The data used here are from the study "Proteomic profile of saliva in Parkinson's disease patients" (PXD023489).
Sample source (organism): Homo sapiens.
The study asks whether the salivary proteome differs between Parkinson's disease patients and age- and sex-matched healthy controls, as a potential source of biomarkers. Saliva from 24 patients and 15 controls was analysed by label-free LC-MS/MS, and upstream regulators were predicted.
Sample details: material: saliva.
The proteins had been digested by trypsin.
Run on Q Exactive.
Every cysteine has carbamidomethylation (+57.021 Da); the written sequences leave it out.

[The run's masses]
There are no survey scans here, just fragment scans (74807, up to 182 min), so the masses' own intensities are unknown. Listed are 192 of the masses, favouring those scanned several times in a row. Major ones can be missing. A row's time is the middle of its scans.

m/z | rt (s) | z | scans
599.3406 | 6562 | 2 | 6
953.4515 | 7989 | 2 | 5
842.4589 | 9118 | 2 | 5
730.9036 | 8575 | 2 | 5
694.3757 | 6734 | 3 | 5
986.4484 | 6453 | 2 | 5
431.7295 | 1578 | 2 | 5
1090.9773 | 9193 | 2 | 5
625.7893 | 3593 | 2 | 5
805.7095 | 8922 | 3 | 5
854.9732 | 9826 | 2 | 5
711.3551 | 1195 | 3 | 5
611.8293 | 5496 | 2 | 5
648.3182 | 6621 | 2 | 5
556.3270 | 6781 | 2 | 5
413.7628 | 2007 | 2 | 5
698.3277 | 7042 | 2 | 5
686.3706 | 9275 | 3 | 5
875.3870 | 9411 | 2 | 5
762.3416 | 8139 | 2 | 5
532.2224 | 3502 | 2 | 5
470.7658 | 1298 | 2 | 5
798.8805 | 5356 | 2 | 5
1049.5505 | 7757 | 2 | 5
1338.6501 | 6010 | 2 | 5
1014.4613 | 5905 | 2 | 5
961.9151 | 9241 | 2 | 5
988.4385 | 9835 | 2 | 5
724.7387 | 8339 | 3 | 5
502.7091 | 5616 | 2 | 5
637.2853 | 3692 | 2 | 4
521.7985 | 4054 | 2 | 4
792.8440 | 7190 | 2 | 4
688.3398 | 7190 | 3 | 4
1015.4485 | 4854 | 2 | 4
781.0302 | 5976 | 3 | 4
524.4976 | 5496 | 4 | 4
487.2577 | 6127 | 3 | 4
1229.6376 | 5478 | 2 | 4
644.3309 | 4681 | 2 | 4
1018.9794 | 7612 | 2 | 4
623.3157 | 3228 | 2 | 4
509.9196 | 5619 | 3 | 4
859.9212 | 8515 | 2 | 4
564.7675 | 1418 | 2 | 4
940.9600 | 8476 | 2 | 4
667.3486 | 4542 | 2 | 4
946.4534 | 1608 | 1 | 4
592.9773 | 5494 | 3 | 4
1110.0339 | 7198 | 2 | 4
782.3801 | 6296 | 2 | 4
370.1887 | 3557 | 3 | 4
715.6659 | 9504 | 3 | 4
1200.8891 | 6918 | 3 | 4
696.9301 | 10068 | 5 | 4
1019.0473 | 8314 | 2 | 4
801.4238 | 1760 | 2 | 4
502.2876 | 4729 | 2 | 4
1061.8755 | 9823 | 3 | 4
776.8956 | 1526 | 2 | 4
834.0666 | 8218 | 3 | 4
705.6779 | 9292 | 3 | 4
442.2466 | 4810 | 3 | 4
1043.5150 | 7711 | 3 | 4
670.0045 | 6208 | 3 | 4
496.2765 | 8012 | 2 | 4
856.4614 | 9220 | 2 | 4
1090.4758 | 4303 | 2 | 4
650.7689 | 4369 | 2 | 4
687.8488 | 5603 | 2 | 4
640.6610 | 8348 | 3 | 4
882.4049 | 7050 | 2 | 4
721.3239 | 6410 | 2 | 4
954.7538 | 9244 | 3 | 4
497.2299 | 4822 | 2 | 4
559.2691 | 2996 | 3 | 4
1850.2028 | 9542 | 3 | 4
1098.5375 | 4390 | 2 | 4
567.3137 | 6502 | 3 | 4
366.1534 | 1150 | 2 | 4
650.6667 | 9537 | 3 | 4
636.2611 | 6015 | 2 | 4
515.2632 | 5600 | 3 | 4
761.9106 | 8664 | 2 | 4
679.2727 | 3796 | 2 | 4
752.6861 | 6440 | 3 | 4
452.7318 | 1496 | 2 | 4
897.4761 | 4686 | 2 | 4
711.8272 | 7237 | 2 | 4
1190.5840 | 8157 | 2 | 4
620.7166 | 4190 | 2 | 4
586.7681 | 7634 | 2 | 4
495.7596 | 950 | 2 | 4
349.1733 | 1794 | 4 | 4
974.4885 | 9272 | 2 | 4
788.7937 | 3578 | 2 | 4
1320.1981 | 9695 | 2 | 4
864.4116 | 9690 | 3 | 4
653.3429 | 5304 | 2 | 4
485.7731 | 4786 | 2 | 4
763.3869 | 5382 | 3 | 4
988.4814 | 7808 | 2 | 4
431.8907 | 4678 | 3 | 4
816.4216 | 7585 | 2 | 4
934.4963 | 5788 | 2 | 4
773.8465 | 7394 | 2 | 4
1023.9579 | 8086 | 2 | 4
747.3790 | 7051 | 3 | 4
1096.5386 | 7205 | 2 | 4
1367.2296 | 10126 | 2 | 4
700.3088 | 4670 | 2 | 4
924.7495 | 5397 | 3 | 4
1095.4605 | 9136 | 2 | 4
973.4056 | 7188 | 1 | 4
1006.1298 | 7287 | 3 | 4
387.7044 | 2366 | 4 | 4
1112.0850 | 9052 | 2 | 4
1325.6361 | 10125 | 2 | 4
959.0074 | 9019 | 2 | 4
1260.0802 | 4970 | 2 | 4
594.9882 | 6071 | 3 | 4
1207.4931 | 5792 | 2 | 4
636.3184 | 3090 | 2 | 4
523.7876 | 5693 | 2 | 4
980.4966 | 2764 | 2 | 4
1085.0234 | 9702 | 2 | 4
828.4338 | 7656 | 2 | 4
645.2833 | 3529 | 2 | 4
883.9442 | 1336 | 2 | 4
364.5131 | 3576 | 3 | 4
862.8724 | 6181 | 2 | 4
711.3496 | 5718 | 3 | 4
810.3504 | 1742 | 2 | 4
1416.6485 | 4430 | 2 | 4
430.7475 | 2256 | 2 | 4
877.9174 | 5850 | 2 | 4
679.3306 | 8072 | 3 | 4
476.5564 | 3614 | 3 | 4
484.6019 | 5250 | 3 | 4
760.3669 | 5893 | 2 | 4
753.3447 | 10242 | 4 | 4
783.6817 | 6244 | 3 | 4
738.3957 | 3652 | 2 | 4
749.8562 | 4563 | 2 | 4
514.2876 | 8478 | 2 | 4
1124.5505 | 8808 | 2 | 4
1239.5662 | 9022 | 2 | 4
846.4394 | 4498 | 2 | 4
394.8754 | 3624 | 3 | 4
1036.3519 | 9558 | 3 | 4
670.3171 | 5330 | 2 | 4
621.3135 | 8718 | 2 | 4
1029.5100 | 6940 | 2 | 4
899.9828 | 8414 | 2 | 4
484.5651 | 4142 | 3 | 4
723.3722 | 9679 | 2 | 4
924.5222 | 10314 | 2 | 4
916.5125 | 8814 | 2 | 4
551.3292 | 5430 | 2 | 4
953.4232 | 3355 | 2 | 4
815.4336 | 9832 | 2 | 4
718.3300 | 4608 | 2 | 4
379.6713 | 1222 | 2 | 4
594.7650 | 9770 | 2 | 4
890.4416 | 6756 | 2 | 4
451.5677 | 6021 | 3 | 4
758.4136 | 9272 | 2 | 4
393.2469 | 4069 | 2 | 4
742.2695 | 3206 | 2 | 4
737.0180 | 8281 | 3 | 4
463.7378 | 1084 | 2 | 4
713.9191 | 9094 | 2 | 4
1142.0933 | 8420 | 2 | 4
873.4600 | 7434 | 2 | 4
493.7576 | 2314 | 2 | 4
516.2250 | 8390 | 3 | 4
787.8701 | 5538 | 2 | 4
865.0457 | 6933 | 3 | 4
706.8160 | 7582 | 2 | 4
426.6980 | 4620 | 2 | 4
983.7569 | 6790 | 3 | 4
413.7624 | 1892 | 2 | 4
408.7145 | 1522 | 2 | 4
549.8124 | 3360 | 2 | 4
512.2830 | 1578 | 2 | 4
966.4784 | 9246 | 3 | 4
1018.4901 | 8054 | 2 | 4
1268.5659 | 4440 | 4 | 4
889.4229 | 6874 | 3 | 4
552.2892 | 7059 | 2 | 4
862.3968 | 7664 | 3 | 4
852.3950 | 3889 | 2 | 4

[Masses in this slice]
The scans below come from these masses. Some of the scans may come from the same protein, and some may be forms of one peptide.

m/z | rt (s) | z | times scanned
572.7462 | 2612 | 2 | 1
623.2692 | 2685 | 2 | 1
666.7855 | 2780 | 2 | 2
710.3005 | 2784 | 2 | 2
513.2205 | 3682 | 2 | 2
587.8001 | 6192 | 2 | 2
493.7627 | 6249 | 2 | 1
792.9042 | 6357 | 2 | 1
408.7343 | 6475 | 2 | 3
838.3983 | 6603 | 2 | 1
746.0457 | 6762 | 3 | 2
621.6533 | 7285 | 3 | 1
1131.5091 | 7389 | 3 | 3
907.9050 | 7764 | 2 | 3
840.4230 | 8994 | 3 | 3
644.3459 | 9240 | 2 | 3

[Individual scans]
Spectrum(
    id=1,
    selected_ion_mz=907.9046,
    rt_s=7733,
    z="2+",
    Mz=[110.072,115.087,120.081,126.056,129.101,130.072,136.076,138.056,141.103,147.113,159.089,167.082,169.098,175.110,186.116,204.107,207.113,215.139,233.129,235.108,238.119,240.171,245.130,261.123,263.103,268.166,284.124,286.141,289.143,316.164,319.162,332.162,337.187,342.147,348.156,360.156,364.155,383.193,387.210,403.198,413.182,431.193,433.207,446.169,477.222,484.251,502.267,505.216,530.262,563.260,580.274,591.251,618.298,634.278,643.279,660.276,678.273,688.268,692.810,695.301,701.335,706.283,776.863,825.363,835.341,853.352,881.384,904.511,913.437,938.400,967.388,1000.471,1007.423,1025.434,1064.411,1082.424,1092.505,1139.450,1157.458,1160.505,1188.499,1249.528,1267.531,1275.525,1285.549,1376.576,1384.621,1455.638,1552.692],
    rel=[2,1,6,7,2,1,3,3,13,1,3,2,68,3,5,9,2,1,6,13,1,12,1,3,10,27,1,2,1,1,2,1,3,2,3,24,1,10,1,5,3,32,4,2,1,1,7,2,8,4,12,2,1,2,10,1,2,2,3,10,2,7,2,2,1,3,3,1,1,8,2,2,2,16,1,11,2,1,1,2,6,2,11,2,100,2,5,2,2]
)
Leading candidate: DFPAVPYSGWDFNDGK [very high]
Source protein: Alpha-amylase 1A (AMY1A, P0DUB6) (or a close relative)
Explained peaks: 120.081 -> imm F, 129.101 -> y1-18, 136.076 -> imm Y, 141.103 -> int. PA-28, 147.113 -> y1, 159.089 -> imm W, 169.098 -> int. PA, 233.129 -> int. PY-28, 235.108 -> a2, 245.130 -> int. FP, 261.123 -> int. PY, 263.103 -> b2, 268.166 -> int. PAV, 316.164 -> int. FPA, 319.162 -> y3, 332.162 -> a3, 342.147 -> b3-18, 348.156 -> int. PYS, 360.156 -> b3, 403.198 -> a4, 413.182 -> b4-18, 431.193 -> b4, 433.207 -> y4, 446.169 -> int. SGWD, 502.267 -> a5, 530.262 -> b5, 580.274 -> y5, 634.278 -> y11-18(2+), 643.279 -> y11(2+), 678.273 -> y6-17, 692.810 -> y12(2+), 695.301 -> y6, 706.283 -> int. PYSGWD, 776.863 -> y14(2+), 881.384 -> y7, 938.400 -> y8, 1007.423 -> y9-18, 1025.434 -> y9, 1188.499 -> y10, 1267.531 -> y11-18, 1285.549 -> y11, 1384.621 -> y12

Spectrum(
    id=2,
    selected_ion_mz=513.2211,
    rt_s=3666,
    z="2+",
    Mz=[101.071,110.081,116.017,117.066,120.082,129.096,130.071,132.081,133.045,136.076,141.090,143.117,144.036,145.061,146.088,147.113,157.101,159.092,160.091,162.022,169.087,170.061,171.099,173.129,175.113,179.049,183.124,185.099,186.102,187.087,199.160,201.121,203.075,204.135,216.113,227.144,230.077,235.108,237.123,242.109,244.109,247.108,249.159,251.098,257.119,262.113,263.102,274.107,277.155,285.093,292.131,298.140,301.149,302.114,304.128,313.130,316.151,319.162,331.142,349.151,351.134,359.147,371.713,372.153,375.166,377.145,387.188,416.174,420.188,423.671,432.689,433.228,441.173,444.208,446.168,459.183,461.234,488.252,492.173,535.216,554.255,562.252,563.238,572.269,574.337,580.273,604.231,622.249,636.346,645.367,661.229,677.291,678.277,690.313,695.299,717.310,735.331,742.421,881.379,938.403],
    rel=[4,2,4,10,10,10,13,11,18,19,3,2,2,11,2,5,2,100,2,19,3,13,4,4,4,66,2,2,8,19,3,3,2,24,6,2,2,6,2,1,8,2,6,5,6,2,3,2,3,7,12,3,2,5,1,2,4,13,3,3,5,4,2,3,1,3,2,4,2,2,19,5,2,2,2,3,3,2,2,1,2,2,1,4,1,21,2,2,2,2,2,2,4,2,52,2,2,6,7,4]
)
Relative to scan 1, this peptide measures about 789.37 Da lighter. The peaks in common include that scan's y1, y3, y5, y6, y7 and y8.
Leading candidate: SGWDFNDGK [very high]
Source protein: Alpha-amylase 1A (AMY1A, P0DUB6) (or a close relative)
Explained peaks: 117.066 -> a2, 120.082 -> imm F, 145.061 -> b2, 147.113 -> y1, 159.092 -> imm W, 204.135 -> y2, 301.149 -> y3-18, 313.130 -> b3-18, 319.162 -> y3, 331.142 -> b3, 377.145 -> int. DFN, 416.174 -> y4-17, 446.168 -> b4, 492.173 -> int. DFND, 580.273 -> y5, 677.291 -> y6-18, 678.277 -> y6-17, 695.299 -> y6, 881.379 -> y7, 938.403 -> y8

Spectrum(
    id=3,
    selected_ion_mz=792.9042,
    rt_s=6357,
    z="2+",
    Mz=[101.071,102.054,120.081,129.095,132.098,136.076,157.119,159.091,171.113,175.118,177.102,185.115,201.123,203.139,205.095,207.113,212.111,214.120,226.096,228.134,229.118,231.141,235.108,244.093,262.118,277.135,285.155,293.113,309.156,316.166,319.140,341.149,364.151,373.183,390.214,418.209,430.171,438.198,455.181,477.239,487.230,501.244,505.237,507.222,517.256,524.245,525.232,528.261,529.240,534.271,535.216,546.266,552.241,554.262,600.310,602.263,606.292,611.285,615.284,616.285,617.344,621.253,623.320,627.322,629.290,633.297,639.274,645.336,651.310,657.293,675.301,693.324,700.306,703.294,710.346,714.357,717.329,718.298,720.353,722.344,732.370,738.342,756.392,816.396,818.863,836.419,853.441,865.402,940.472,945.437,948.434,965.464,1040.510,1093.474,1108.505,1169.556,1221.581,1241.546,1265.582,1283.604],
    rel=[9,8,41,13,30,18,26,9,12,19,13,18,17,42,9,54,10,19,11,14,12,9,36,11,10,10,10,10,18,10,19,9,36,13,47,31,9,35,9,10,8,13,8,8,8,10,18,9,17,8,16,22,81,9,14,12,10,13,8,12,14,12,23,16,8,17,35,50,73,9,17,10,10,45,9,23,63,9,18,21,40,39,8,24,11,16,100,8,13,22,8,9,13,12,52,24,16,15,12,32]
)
Leading candidate: GFGGVQVSPPNENVAI [very high]
Source protein: Alpha-amylase 1A (AMY1A, P0DUB6) (or a close relative)
Explained peaks: 101.071 -> imm Q, 102.054 -> imm E, 120.081 -> imm F, 177.102 -> a2, 203.139 -> y2, 205.095 -> b2, 214.120 -> int. GGV, 262.118 -> b3, 285.155 -> int. GVQ, 309.156 -> int. PPN, 319.140 -> b4, 390.214 -> a5, 418.209 -> b5, 438.198 -> int. PPNE, 528.261 -> b6-18, 529.240 -> b6-17, 546.266 -> b6, 552.241 -> int. PPNEN, 617.344 -> a7, 627.322 -> b7-18, 645.336 -> b7, 651.310 -> int. PPNENV, 714.357 -> b8-18, 732.370 -> b8, 756.392 -> y7, 836.419 -> y8-17, 853.441 -> y8, 940.472 -> y9, 1040.510 -> b11, 1169.556 -> b12, 1265.582 -> b13-18, 1283.604 -> b13

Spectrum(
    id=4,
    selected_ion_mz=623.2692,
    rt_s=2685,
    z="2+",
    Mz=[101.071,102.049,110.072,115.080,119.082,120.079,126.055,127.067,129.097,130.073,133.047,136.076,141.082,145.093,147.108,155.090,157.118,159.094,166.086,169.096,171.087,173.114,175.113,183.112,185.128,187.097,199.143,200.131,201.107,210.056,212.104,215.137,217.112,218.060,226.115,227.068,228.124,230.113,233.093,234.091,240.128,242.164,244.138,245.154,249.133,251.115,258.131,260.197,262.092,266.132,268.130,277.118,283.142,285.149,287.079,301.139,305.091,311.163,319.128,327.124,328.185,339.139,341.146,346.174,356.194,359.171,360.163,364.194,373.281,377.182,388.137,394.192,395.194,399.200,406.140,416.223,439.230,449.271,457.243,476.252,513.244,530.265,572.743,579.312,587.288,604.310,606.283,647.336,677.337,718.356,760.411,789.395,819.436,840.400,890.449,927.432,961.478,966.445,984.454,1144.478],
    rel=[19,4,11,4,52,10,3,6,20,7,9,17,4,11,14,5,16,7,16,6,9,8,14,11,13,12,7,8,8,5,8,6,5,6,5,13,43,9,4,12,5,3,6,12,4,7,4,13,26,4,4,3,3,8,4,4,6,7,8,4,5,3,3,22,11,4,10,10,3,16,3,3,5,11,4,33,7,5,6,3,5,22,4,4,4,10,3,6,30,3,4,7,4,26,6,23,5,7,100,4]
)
Leading candidate: TCGSYFNPGSR [very high]
Source protein: Alpha-amylase 1A (AMY1A, P0DUB6) (or a close relative)
Explained peaks: 120.079 -> imm F, 136.076 -> imm Y, 234.091 -> a2, 244.138 -> y2-18, 287.079 -> int. CGS-18, 305.091 -> int. CGS, 359.171 -> int. FNP, 399.200 -> y4-17, 406.140 -> b4, 416.223 -> y4, 513.244 -> y5-17, 530.265 -> y5, 572.743 -> y10(2+), 677.337 -> y6, 840.400 -> y7, 927.432 -> y8, 966.445 -> y9-18, 984.454 -> y9, 1144.478 -> y10

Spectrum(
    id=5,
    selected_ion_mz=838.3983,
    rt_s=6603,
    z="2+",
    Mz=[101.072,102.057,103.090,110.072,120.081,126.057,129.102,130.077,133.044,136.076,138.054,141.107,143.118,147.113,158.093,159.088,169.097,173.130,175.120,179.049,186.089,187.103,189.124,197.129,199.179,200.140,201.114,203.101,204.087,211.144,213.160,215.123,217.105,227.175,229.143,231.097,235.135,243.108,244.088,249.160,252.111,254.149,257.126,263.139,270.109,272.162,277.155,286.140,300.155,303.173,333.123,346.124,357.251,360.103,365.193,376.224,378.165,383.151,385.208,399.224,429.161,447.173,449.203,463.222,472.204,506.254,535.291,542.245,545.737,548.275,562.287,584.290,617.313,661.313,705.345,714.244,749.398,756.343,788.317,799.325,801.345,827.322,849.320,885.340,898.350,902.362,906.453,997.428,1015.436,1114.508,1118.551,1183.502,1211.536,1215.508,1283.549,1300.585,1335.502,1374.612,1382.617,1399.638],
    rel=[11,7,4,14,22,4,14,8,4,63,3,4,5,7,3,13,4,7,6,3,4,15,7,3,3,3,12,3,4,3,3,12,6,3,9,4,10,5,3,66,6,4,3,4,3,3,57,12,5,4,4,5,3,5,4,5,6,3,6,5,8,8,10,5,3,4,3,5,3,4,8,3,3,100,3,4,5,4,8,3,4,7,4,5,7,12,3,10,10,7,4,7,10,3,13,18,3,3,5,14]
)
Leading candidate: IYVDAVINHMCGNAV [very high]
Source protein: Alpha-amylase 1A (AMY1A, P0DUB6) (or a close relative)
Explained peaks: 110.072 -> imm H, 133.044 -> imm C(cam), 136.076 -> imm Y, 189.124 -> y2, 243.108 -> int. GNA, 249.160 -> a2, 277.155 -> b2, 286.140 -> y3-17, 365.193 -> int. INH, 376.224 -> b3, 378.165 -> int. YVD, 383.151 -> int. NHM, 385.208 -> int. VDAV, 399.224 -> int. DAVI, 449.203 -> int. YVDA, 562.287 -> b5, 788.317 -> y7, 885.340 -> y8-17, 902.362 -> y8, 1015.436 -> y9, 1114.508 -> y10, 1283.549 -> y12-17, 1300.585 -> y12, 1382.617 -> y13-17, 1399.638 -> y13

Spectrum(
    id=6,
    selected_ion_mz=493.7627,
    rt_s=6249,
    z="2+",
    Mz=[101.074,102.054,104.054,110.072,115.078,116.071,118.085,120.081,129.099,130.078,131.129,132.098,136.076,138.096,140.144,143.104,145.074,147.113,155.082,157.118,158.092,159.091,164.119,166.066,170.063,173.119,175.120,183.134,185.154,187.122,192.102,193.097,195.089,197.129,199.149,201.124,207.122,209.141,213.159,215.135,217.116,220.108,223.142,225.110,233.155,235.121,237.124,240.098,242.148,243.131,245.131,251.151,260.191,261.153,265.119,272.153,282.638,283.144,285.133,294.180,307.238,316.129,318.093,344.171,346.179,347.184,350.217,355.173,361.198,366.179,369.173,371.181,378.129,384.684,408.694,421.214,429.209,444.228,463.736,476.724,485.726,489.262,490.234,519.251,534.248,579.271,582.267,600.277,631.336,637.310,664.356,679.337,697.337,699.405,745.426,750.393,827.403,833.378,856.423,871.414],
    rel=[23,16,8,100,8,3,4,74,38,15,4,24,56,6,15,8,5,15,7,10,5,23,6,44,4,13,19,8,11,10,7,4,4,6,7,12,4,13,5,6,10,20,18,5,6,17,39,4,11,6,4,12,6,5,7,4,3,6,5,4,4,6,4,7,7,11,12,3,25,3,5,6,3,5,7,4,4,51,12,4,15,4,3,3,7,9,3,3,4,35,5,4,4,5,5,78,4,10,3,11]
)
Leading candidate: VHLFEWR [very high]
Source protein: Alpha-amylase 1A (AMY1A, P0DUB6) (or a close relative)
Explained peaks: 102.054 -> imm E, 110.072 -> imm H, 120.081 -> imm F, 158.092 -> y1-17, 159.091 -> imm W, 175.120 -> y1, 209.141 -> a2, 344.171 -> y2-17, 350.217 -> b3, 361.198 -> y2, 444.228 -> y6(2+), 490.234 -> y3, 637.310 -> y4, 750.393 -> y5

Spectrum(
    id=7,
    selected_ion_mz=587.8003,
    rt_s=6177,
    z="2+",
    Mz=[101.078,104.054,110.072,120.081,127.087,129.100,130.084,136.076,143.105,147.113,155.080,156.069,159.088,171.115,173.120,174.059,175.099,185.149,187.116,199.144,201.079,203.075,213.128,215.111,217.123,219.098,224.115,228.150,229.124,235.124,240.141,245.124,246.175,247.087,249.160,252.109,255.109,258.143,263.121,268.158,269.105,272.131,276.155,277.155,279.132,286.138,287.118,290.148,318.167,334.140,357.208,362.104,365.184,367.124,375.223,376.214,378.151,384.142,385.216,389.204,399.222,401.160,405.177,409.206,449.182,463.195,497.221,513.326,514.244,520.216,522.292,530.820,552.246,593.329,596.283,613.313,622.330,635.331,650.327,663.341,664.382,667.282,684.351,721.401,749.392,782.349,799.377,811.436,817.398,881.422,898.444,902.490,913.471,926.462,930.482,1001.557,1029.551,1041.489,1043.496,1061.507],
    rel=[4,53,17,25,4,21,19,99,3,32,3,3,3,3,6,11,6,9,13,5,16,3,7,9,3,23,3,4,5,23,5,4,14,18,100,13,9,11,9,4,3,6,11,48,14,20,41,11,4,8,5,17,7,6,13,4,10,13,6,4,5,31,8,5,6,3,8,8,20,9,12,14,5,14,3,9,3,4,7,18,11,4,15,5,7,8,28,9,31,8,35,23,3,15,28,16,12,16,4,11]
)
Relative to scan 5, this peptide measures about 501.20 Da lighter. Shared peaks include that scan's b2. Shifted by that mass: scan 5's y7 to 287.118 (y2 here), y8 to 401.160 (y3 here), y9 to 514.244 (y4 here), y10 to 613.313 (y5 here), y12 to 799.377 (y7 here).
Leading candidate: IYVDAVINHM [very high]
Source protein: Alpha-amylase 1A (AMY1A, P0DUB6) (or a close relative)
Explained peaks: 104.054 -> imm M, 110.072 -> imm H, 136.076 -> imm Y, 249.160 -> a2, 269.105 -> y2-18, 277.155 -> b2, 286.138 -> int. VDA, 287.118 -> y2, 399.222 -> int. DAVI, 401.160 -> y3, 497.221 -> y4-17, 514.244 -> y4, 596.283 -> y5-17, 613.313 -> y5, 684.351 -> y6, 782.349 -> y7-17, 799.377 -> y7, 881.422 -> y8-17, 898.444 -> y8, 1043.496 -> y9-18, 1061.507 -> y9

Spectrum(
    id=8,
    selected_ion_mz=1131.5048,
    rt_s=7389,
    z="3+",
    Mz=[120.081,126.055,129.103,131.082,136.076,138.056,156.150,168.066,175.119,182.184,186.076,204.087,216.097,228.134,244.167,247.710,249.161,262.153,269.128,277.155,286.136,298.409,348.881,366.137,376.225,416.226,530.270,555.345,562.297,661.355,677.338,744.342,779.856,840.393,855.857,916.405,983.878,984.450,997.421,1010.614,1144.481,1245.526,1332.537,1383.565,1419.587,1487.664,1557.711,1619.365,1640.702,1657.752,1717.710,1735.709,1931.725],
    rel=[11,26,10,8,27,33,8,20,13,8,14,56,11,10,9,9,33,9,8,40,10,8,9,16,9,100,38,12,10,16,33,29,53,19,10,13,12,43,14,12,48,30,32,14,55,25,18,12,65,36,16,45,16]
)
Relative to scan 5, the neutral mass is about 1716.71 Da heavier. Recurring here: scan 5's b2, b3 and b5.
Leading candidate: IYVDAVINHMCGNAVSAGTSSTCGSYFNPGSR [very high]
Source protein: Alpha-amylase 1A (AMY1A, P0DUB6) (or a close relative)
Explained peaks: 120.081 -> imm F, 136.076 -> imm Y, 175.119 -> y1, 216.097 -> int. SAG, 228.134 -> int. IN, 249.161 -> a2, 262.153 -> y2, 277.155 -> b2, 376.225 -> b3, 416.226 -> y4, 530.270 -> y5, 562.297 -> b5, 661.355 -> b6, 677.338 -> y6, 744.342 -> b13(2+), 779.856 -> b14(2+), 840.393 -> y7, 984.450 -> y9, 1144.481 -> y10, 1245.526 -> y11, 1332.537 -> y12, 1419.587 -> y13, 1487.664 -> b13, 1657.752 -> b15, 1717.710 -> y17-18, 1735.709 -> y17

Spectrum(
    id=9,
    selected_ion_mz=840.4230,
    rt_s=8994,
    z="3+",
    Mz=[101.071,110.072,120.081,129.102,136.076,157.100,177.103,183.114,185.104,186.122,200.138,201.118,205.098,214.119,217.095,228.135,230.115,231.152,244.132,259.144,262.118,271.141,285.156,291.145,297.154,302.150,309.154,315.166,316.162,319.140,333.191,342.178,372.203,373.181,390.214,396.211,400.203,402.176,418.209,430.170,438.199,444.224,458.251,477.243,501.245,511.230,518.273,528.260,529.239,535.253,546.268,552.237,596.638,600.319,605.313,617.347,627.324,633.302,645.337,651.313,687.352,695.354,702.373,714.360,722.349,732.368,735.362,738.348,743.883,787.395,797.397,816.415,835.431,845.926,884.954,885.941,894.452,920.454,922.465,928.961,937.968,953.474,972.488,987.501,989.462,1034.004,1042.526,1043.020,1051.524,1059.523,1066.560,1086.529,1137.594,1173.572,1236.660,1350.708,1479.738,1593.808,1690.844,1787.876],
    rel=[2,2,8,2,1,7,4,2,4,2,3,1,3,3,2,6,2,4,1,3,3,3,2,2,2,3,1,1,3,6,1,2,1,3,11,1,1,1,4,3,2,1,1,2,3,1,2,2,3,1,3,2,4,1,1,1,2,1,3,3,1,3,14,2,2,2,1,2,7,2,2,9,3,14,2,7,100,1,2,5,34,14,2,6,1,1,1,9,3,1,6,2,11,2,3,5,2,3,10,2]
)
Compared with scan 3, the neutral mass is about 934.45 Da heavier. The peaks in common include that scan's b2, b3, b4, b5, b6, b7 and b8. Shifted by that mass: that scan's y2 to 1137.594 (y9 here), y7 to 1690.844 (y14 here).
Leading candidate: GFGGVQVSPPNENVAIHNPFRPW [very high]
Source protein: Alpha-amylase 1A (AMY1A, P0DUB6) (or a close relative)
Explained peaks: 101.071 -> imm Q, 110.072 -> imm H, 120.081 -> imm F, 177.103 -> a2, 186.122 -> int. NV-28, 200.138 -> int. VQ-28, 205.098 -> b2, 214.119 -> int. NV, 228.135 -> int. VQ, 262.118 -> b3, 285.156 -> int. GVQ, 291.145 -> a4, 297.154 -> int. QVS-18, 302.150 -> y2, 309.154 -> int. PPN, 315.166 -> int. QVS, 319.140 -> b4, 342.178 -> int. GGVQ, 390.214 -> a5, 418.209 -> b5, 438.199 -> int. PPNE, 458.251 -> y3, 477.243 -> y7(2+), 518.273 -> a6, 528.260 -> b6-18, 529.239 -> b6-17, 546.268 -> b6, 552.237 -> int. PPNEN, 627.324 -> b7-18, 645.337 -> b7, 651.313 -> int. PPNENV, 702.373 -> y5, 714.360 -> b8-18, 732.368 -> b8, 797.397 -> y13(2+), 816.415 -> y6, 845.926 -> y14(2+), 885.941 -> y15-17(2+), 894.452 -> y15(2+), 928.961 -> y16-18(2+), 937.968 -> y16(2+), 953.474 -> y7, 987.501 -> y17(2+), 1042.526 -> y18-18(2+), 1043.020 -> y18-17(2+), 1051.524 -> y18(2+), 1066.560 -> y8, 1137.594 -> y9, 1236.660 -> y10, 1350.708 -> y11, 1479.738 -> y12, 1690.844 -> y14

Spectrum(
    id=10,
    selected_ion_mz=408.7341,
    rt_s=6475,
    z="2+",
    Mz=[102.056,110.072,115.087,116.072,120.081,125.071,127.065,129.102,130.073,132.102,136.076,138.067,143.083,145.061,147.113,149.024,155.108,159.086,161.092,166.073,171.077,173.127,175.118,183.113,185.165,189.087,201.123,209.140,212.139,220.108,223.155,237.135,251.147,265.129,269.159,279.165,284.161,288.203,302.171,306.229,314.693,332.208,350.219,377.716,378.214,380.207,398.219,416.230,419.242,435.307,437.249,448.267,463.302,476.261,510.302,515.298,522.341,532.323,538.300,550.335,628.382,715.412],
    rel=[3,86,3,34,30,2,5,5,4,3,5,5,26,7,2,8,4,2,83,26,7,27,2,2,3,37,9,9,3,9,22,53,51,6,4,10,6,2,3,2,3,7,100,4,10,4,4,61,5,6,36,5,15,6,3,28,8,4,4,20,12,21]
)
Leading candidate: TSIVHLF [very high]
Source protein: Alpha-amylase 1A (AMY1A, P0DUB6) (or a close relative)
Explained peaks: 110.072 -> imm H, 120.081 -> imm F, 161.092 -> a2, 171.077 -> b2-18, 173.127 -> int. SI-28, 183.113 -> int. SI-18, 189.087 -> b2, 201.123 -> int. SI, 209.140 -> int. VH-28, 237.135 -> int. VH, 284.161 -> b3-18, 302.171 -> b3, 314.693 -> y5(2+), 350.219 -> int. IVH, 398.219 -> y3-18, 416.230 -> y3, 437.249 -> int. SIVH, 463.302 -> int. IVHL, 510.302 -> a5, 515.298 -> y4, 538.300 -> b5, 628.382 -> y5, 715.412 -> y6

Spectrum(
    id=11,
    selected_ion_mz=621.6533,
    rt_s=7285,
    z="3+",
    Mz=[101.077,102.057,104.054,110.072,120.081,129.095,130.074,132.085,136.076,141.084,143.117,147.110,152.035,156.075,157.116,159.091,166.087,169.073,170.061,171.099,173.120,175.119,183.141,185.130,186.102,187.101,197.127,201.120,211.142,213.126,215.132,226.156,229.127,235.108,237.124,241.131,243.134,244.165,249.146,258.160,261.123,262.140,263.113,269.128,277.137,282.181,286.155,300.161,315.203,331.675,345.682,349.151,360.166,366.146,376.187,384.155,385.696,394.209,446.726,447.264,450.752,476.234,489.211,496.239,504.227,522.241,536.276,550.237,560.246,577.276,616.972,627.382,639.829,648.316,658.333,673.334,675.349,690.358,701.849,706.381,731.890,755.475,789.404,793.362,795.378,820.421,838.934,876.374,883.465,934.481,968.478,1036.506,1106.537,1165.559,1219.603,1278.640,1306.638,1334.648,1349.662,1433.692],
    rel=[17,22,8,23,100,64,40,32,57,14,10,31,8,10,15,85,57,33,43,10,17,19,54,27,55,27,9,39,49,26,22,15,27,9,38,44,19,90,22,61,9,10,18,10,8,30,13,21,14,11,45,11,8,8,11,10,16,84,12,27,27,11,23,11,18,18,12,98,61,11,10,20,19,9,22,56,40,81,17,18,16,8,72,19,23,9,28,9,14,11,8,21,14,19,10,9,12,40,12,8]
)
Leading candidate: WVDIALECERYLAPK [very high]
Source protein: Alpha-amylase 1A (AMY1A, P0DUB6) (or a close relative)
Explained peaks: 136.076 -> imm Y, 147.110 -> y1, 159.091 -> imm W, 226.156 -> y2-18, 244.165 -> y2, 258.160 -> a2, 282.181 -> int. LAP, 286.155 -> b2, 315.203 -> y3, 639.829 -> y10(2+), 675.349 -> y11(2+), 731.890 -> y12(2+), 789.404 -> y13(2+), 838.934 -> y14(2+), 1036.506 -> y8, 1165.559 -> y9, 1278.640 -> y10, 1349.662 -> y11

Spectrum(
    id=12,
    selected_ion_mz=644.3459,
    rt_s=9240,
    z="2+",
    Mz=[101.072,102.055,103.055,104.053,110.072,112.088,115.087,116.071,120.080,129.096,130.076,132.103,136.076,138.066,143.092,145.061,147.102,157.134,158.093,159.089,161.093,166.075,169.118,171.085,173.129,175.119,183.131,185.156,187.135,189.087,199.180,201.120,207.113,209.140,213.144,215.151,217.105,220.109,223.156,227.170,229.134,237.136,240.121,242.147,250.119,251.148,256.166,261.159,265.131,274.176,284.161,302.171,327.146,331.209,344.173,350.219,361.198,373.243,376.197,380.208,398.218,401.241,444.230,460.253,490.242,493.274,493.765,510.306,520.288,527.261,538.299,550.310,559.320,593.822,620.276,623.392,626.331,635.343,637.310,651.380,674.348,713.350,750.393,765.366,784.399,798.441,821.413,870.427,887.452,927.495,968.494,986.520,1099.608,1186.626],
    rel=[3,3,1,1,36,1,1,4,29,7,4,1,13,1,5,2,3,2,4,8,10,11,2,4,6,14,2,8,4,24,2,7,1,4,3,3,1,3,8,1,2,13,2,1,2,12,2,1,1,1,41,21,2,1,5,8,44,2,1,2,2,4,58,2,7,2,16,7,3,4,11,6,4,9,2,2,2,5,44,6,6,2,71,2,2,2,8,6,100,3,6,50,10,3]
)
Compared with scan 6, the neutral mass is about 301.17 Da heavier. The peaks in common include that scan's y1, y2, y3, y4, y5 and y6(2+). Moved by the same mass: scan 6's b3 to 651.380 (b6 here).
Leading candidate: TSIVHLFEWR [very high]
Source protein: Alpha-amylase 1A (AMY1A, P0DUB6) (or a close relative)
Explained peaks: 102.055 -> imm E, 110.072 -> imm H, 112.088 -> imm R-17, 120.080 -> imm F, 158.093 -> y1-17, 161.093 -> a2, 175.119 -> y1, 189.087 -> b2, 209.140 -> int. VH-28, 223.156 -> int. HL-28, 237.136 -> int. VH, 251.148 -> int. HL, 261.159 -> int. LF, 274.176 -> a3, 284.161 -> b3-18, 302.171 -> b3, 344.173 -> y2-17, 350.219 -> int. IVH, 361.198 -> y2, 373.243 -> a4, 398.218 -> int. HLF, 401.241 -> b4, 444.230 -> y6(2+), 490.242 -> y3, 493.765 -> y7(2+), 510.306 -> a5, 520.288 -> b5-18, 527.261 -> int. HLFE, 538.299 -> b5, 550.310 -> y8(2+), 593.822 -> y9(2+), 623.392 -> a6, 635.343 -> prec-18(2+), 637.310 -> y4, 651.380 -> b6, 750.393 -> y5, 870.427 -> y6-17, 887.452 -> y6, 927.495 -> b8, 986.520 -> y7, 1099.608 -> y8

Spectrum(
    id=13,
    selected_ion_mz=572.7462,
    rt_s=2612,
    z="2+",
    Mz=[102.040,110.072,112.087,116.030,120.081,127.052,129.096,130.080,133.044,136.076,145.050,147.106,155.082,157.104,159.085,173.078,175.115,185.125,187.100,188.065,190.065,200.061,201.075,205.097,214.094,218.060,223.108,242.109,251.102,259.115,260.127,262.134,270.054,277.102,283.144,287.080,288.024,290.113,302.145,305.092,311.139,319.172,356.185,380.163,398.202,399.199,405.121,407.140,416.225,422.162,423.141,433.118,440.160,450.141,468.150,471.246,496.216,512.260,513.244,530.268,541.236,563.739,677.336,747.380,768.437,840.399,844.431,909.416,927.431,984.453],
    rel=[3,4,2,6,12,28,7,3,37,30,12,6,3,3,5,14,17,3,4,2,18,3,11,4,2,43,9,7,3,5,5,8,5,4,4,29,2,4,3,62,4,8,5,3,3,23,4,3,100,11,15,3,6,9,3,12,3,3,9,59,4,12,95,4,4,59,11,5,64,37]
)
Against scan 4, this peptide measures about 101.05 Da lighter. Shared peaks include scan 4's y4, y5, y6, y7, y8 and y9. Shifted by that mass: scan 4's b4 to 305.092 (b3 here).
Leading candidate: CGSYFNPGSR [very high]
Source protein: Alpha-amylase 1A (AMY1A, P0DUB6) (or a close relative)
Explained peaks: 112.087 -> imm R-17, 120.081 -> imm F, 133.044 -> a1, 136.076 -> imm Y, 155.082 -> int. PG, 190.065 -> a2, 218.060 -> b2, 223.108 -> int. SY-28, 251.102 -> int. SY, 283.144 -> int. YF-28, 287.080 -> b3-18, 302.145 -> y3-17, 305.092 -> b3, 311.139 -> int. YF, 319.172 -> y3, 399.199 -> y4-17, 416.225 -> y4, 440.160 -> a4, 450.141 -> b4-18, 468.150 -> b4, 512.260 -> y5-18, 513.244 -> y5-17, 530.268 -> y5, 563.739 -> prec-18(2+), 677.336 -> y6, 840.399 -> y7, 909.416 -> y8-18, 927.431 -> y8, 984.453 -> y9

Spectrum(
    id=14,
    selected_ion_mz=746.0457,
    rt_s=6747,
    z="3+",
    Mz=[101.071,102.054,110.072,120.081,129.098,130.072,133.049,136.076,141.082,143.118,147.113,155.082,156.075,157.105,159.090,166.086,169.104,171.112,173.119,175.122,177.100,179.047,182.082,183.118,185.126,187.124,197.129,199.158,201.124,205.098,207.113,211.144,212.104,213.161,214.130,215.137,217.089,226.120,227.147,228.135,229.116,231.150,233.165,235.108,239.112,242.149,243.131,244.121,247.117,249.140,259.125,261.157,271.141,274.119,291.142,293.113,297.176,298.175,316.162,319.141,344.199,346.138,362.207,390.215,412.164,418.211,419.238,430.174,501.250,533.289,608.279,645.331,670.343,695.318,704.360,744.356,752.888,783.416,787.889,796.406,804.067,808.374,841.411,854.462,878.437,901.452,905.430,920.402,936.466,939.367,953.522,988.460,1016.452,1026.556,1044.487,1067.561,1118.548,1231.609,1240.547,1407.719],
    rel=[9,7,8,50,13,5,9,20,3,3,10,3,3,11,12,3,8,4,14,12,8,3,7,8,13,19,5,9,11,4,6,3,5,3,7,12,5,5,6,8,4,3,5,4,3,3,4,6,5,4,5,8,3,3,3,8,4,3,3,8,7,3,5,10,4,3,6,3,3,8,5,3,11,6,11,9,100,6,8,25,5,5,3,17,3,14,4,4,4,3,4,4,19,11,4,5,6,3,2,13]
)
Compared with scan 9, the neutral mass is about 283.13 Da lighter. Shared peaks include scan 9's b2, b4, b5 and b7. Shifted by that mass: that scan's y3 to 175.122 (y1 here), y5 to 419.238 (y3 here), y6 to 533.289 (y4 here), y7 to 670.343 (y5 here), y8 to 783.416 (y6 here).
Leading candidate: GFGGVQVSPPNENVAIHNPFR [very high]
Source protein: Alpha-amylase 1A (AMY1A, P0DUB6) (or a close relative)
Explained peaks: 101.071 -> imm Q, 102.054 -> imm E, 110.072 -> imm H, 120.081 -> imm F, 175.122 -> y1, 177.100 -> a2, 205.098 -> b2, 319.141 -> b4, 390.215 -> a5, 418.211 -> b5, 419.238 -> y3, 533.289 -> y4, 645.331 -> b7, 670.343 -> y5, 704.360 -> y12(2+), 752.888 -> y13(2+), 783.416 -> y6, 787.889 -> y14-17(2+), 796.406 -> y14(2+), 854.462 -> y7, 901.452 -> y16-17(2+), 953.522 -> y8, 1067.561 -> y9, 1407.719 -> y12

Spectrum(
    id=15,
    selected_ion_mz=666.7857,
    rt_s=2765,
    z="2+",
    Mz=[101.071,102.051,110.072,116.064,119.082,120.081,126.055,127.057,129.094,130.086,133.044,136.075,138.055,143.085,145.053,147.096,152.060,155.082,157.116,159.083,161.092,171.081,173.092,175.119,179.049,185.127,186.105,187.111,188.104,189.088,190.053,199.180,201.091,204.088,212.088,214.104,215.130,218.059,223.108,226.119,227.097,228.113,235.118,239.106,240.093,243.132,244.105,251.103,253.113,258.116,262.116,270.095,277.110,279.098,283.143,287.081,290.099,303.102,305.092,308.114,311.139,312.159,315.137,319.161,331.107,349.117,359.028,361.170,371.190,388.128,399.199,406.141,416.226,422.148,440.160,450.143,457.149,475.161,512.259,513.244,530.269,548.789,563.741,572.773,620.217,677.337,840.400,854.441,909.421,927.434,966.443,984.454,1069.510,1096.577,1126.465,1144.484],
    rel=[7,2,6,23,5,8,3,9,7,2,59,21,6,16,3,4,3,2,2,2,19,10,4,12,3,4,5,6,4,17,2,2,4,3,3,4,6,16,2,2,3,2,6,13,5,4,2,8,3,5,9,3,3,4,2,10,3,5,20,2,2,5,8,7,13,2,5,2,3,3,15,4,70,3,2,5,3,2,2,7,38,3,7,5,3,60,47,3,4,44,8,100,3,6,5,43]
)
Relative to scan 4, the neutral mass is about 87.03 Da heavier. Recurring here: scan 4's y4, y5, y6, y7, y8, y9 and y10.
Leading candidate: STCGSYFNPGSR [very high]
Source protein: Alpha-amylase 1A (AMY1A, P0DUB6) (or a close relative)
Explained peaks: 120.081 -> imm F, 133.044 -> imm C(cam), 136.075 -> imm Y, 155.082 -> int. PG, 161.092 -> a2, 175.119 -> y1, 189.088 -> b2, 218.059 -> int. CG, 223.108 -> int. SY-28, 251.103 -> int. SY, 283.143 -> int. YF-28, 287.081 -> int. CGS-18, 305.092 -> int. CGS, 311.139 -> int. YF, 331.107 -> b3-18, 349.117 -> b3, 388.128 -> b4-18, 399.199 -> y4-17, 406.141 -> b4, 416.226 -> y4, 475.161 -> b5-18, 512.259 -> y5-18, 513.244 -> y5-17, 530.269 -> y5, 563.741 -> y10-18(2+), 677.337 -> y6, 840.400 -> y7, 909.421 -> y8-18, 927.434 -> y8, 966.443 -> y9-18, 984.454 -> y9, 1126.465 -> y10-18, 1144.484 -> y10

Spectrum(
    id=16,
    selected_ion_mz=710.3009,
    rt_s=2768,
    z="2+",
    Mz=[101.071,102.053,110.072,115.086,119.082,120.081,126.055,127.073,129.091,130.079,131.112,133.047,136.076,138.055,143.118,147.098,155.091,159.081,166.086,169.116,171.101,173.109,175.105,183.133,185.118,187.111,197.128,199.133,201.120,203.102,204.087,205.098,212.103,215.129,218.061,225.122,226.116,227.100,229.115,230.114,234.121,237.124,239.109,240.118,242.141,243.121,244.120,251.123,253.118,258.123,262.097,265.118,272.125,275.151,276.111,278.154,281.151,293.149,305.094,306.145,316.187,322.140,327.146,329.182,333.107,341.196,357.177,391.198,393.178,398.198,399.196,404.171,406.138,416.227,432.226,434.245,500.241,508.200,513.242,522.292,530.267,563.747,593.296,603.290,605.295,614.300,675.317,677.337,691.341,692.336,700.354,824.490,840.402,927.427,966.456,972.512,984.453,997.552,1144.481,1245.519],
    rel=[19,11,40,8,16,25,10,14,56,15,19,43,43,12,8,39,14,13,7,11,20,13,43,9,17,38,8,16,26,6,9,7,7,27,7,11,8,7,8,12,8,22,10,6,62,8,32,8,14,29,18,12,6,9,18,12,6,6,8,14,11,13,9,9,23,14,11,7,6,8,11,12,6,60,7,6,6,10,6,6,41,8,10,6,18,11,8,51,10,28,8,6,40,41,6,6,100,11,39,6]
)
Compared with scan 15, the neutral mass is about 87.03 Da heavier. Shared peaks include scan 15's y4, y5, y6, y7, y8, y9 and y10.
Leading candidate: SSTCGSYFNPGSR [very high]
Source protein: Alpha-amylase 1A (AMY1A, P0DUB6) (or a close relative)
Explained peaks: 120.081 -> imm F, 136.076 -> imm Y, 305.094 -> int. CGS, 399.196 -> y4-17, 406.138 -> int. STCG, 416.227 -> y4, 513.242 -> y5-17, 530.267 -> y5, 563.747 -> y10-18(2+), 677.337 -> y6, 840.402 -> y7, 927.427 -> y8, 966.456 -> y9-18, 984.453 -> y9, 1144.481 -> y10, 1245.519 -> y11

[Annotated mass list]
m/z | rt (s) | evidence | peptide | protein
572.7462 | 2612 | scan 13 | CGSYFNPGSR | AMY1A (or a close relative)
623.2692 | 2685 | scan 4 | TCGSYFNPGSR | AMY1A (or a close relative)
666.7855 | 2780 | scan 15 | STCGSYFNPGSR | AMY1A (or a close relative)
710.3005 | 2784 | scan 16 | SSTCGSYFNPGSR | AMY1A (or a close relative)
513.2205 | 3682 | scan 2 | SGWDFNDGK | AMY1A (or a close relative)
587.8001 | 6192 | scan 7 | IYVDAVINHM | AMY1A (or a close relative)
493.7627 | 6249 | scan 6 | VHLFEWR | AMY1A (or a close relative)
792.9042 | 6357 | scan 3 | GFGGVQVSPPNENVAI | AMY1A (or a close relative)
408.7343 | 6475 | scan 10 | TSIVHLF | AMY1A (or a close relative)
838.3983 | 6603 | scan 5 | IYVDAVINHMCGNAV | AMY1A (or a close relative)
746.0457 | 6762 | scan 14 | GFGGVQVSPPNENVAIHNPFR | AMY1A (or a close relative)
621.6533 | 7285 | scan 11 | WVDIALECERYLAPK | AMY1A (or a close relative)
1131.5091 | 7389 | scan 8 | IYVDAVINHMCGNAVSAGTSSTCGSYFNPGSR | AMY1A (or a close relative)
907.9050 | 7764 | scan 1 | DFPAVPYSGWDFNDGK | AMY1A (or a close relative)
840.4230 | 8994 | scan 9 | GFGGVQVSPPNENVAIHNPFRPW | AMY1A (or a close relative)
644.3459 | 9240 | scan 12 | TSIVHLFEWR | AMY1A (or a close relative)

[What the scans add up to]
- Scans 1, 2, 3, 4, 5, 6, 7, 8, 9, 10, 11, 12, 13, 14, 15 and 16: 16 peptides of Alpha-amylase 1A (AMY1A, P0DUB6). These scans cover residues 26-73 and 108-155 of its 511 residues. Each could also come from a close relative.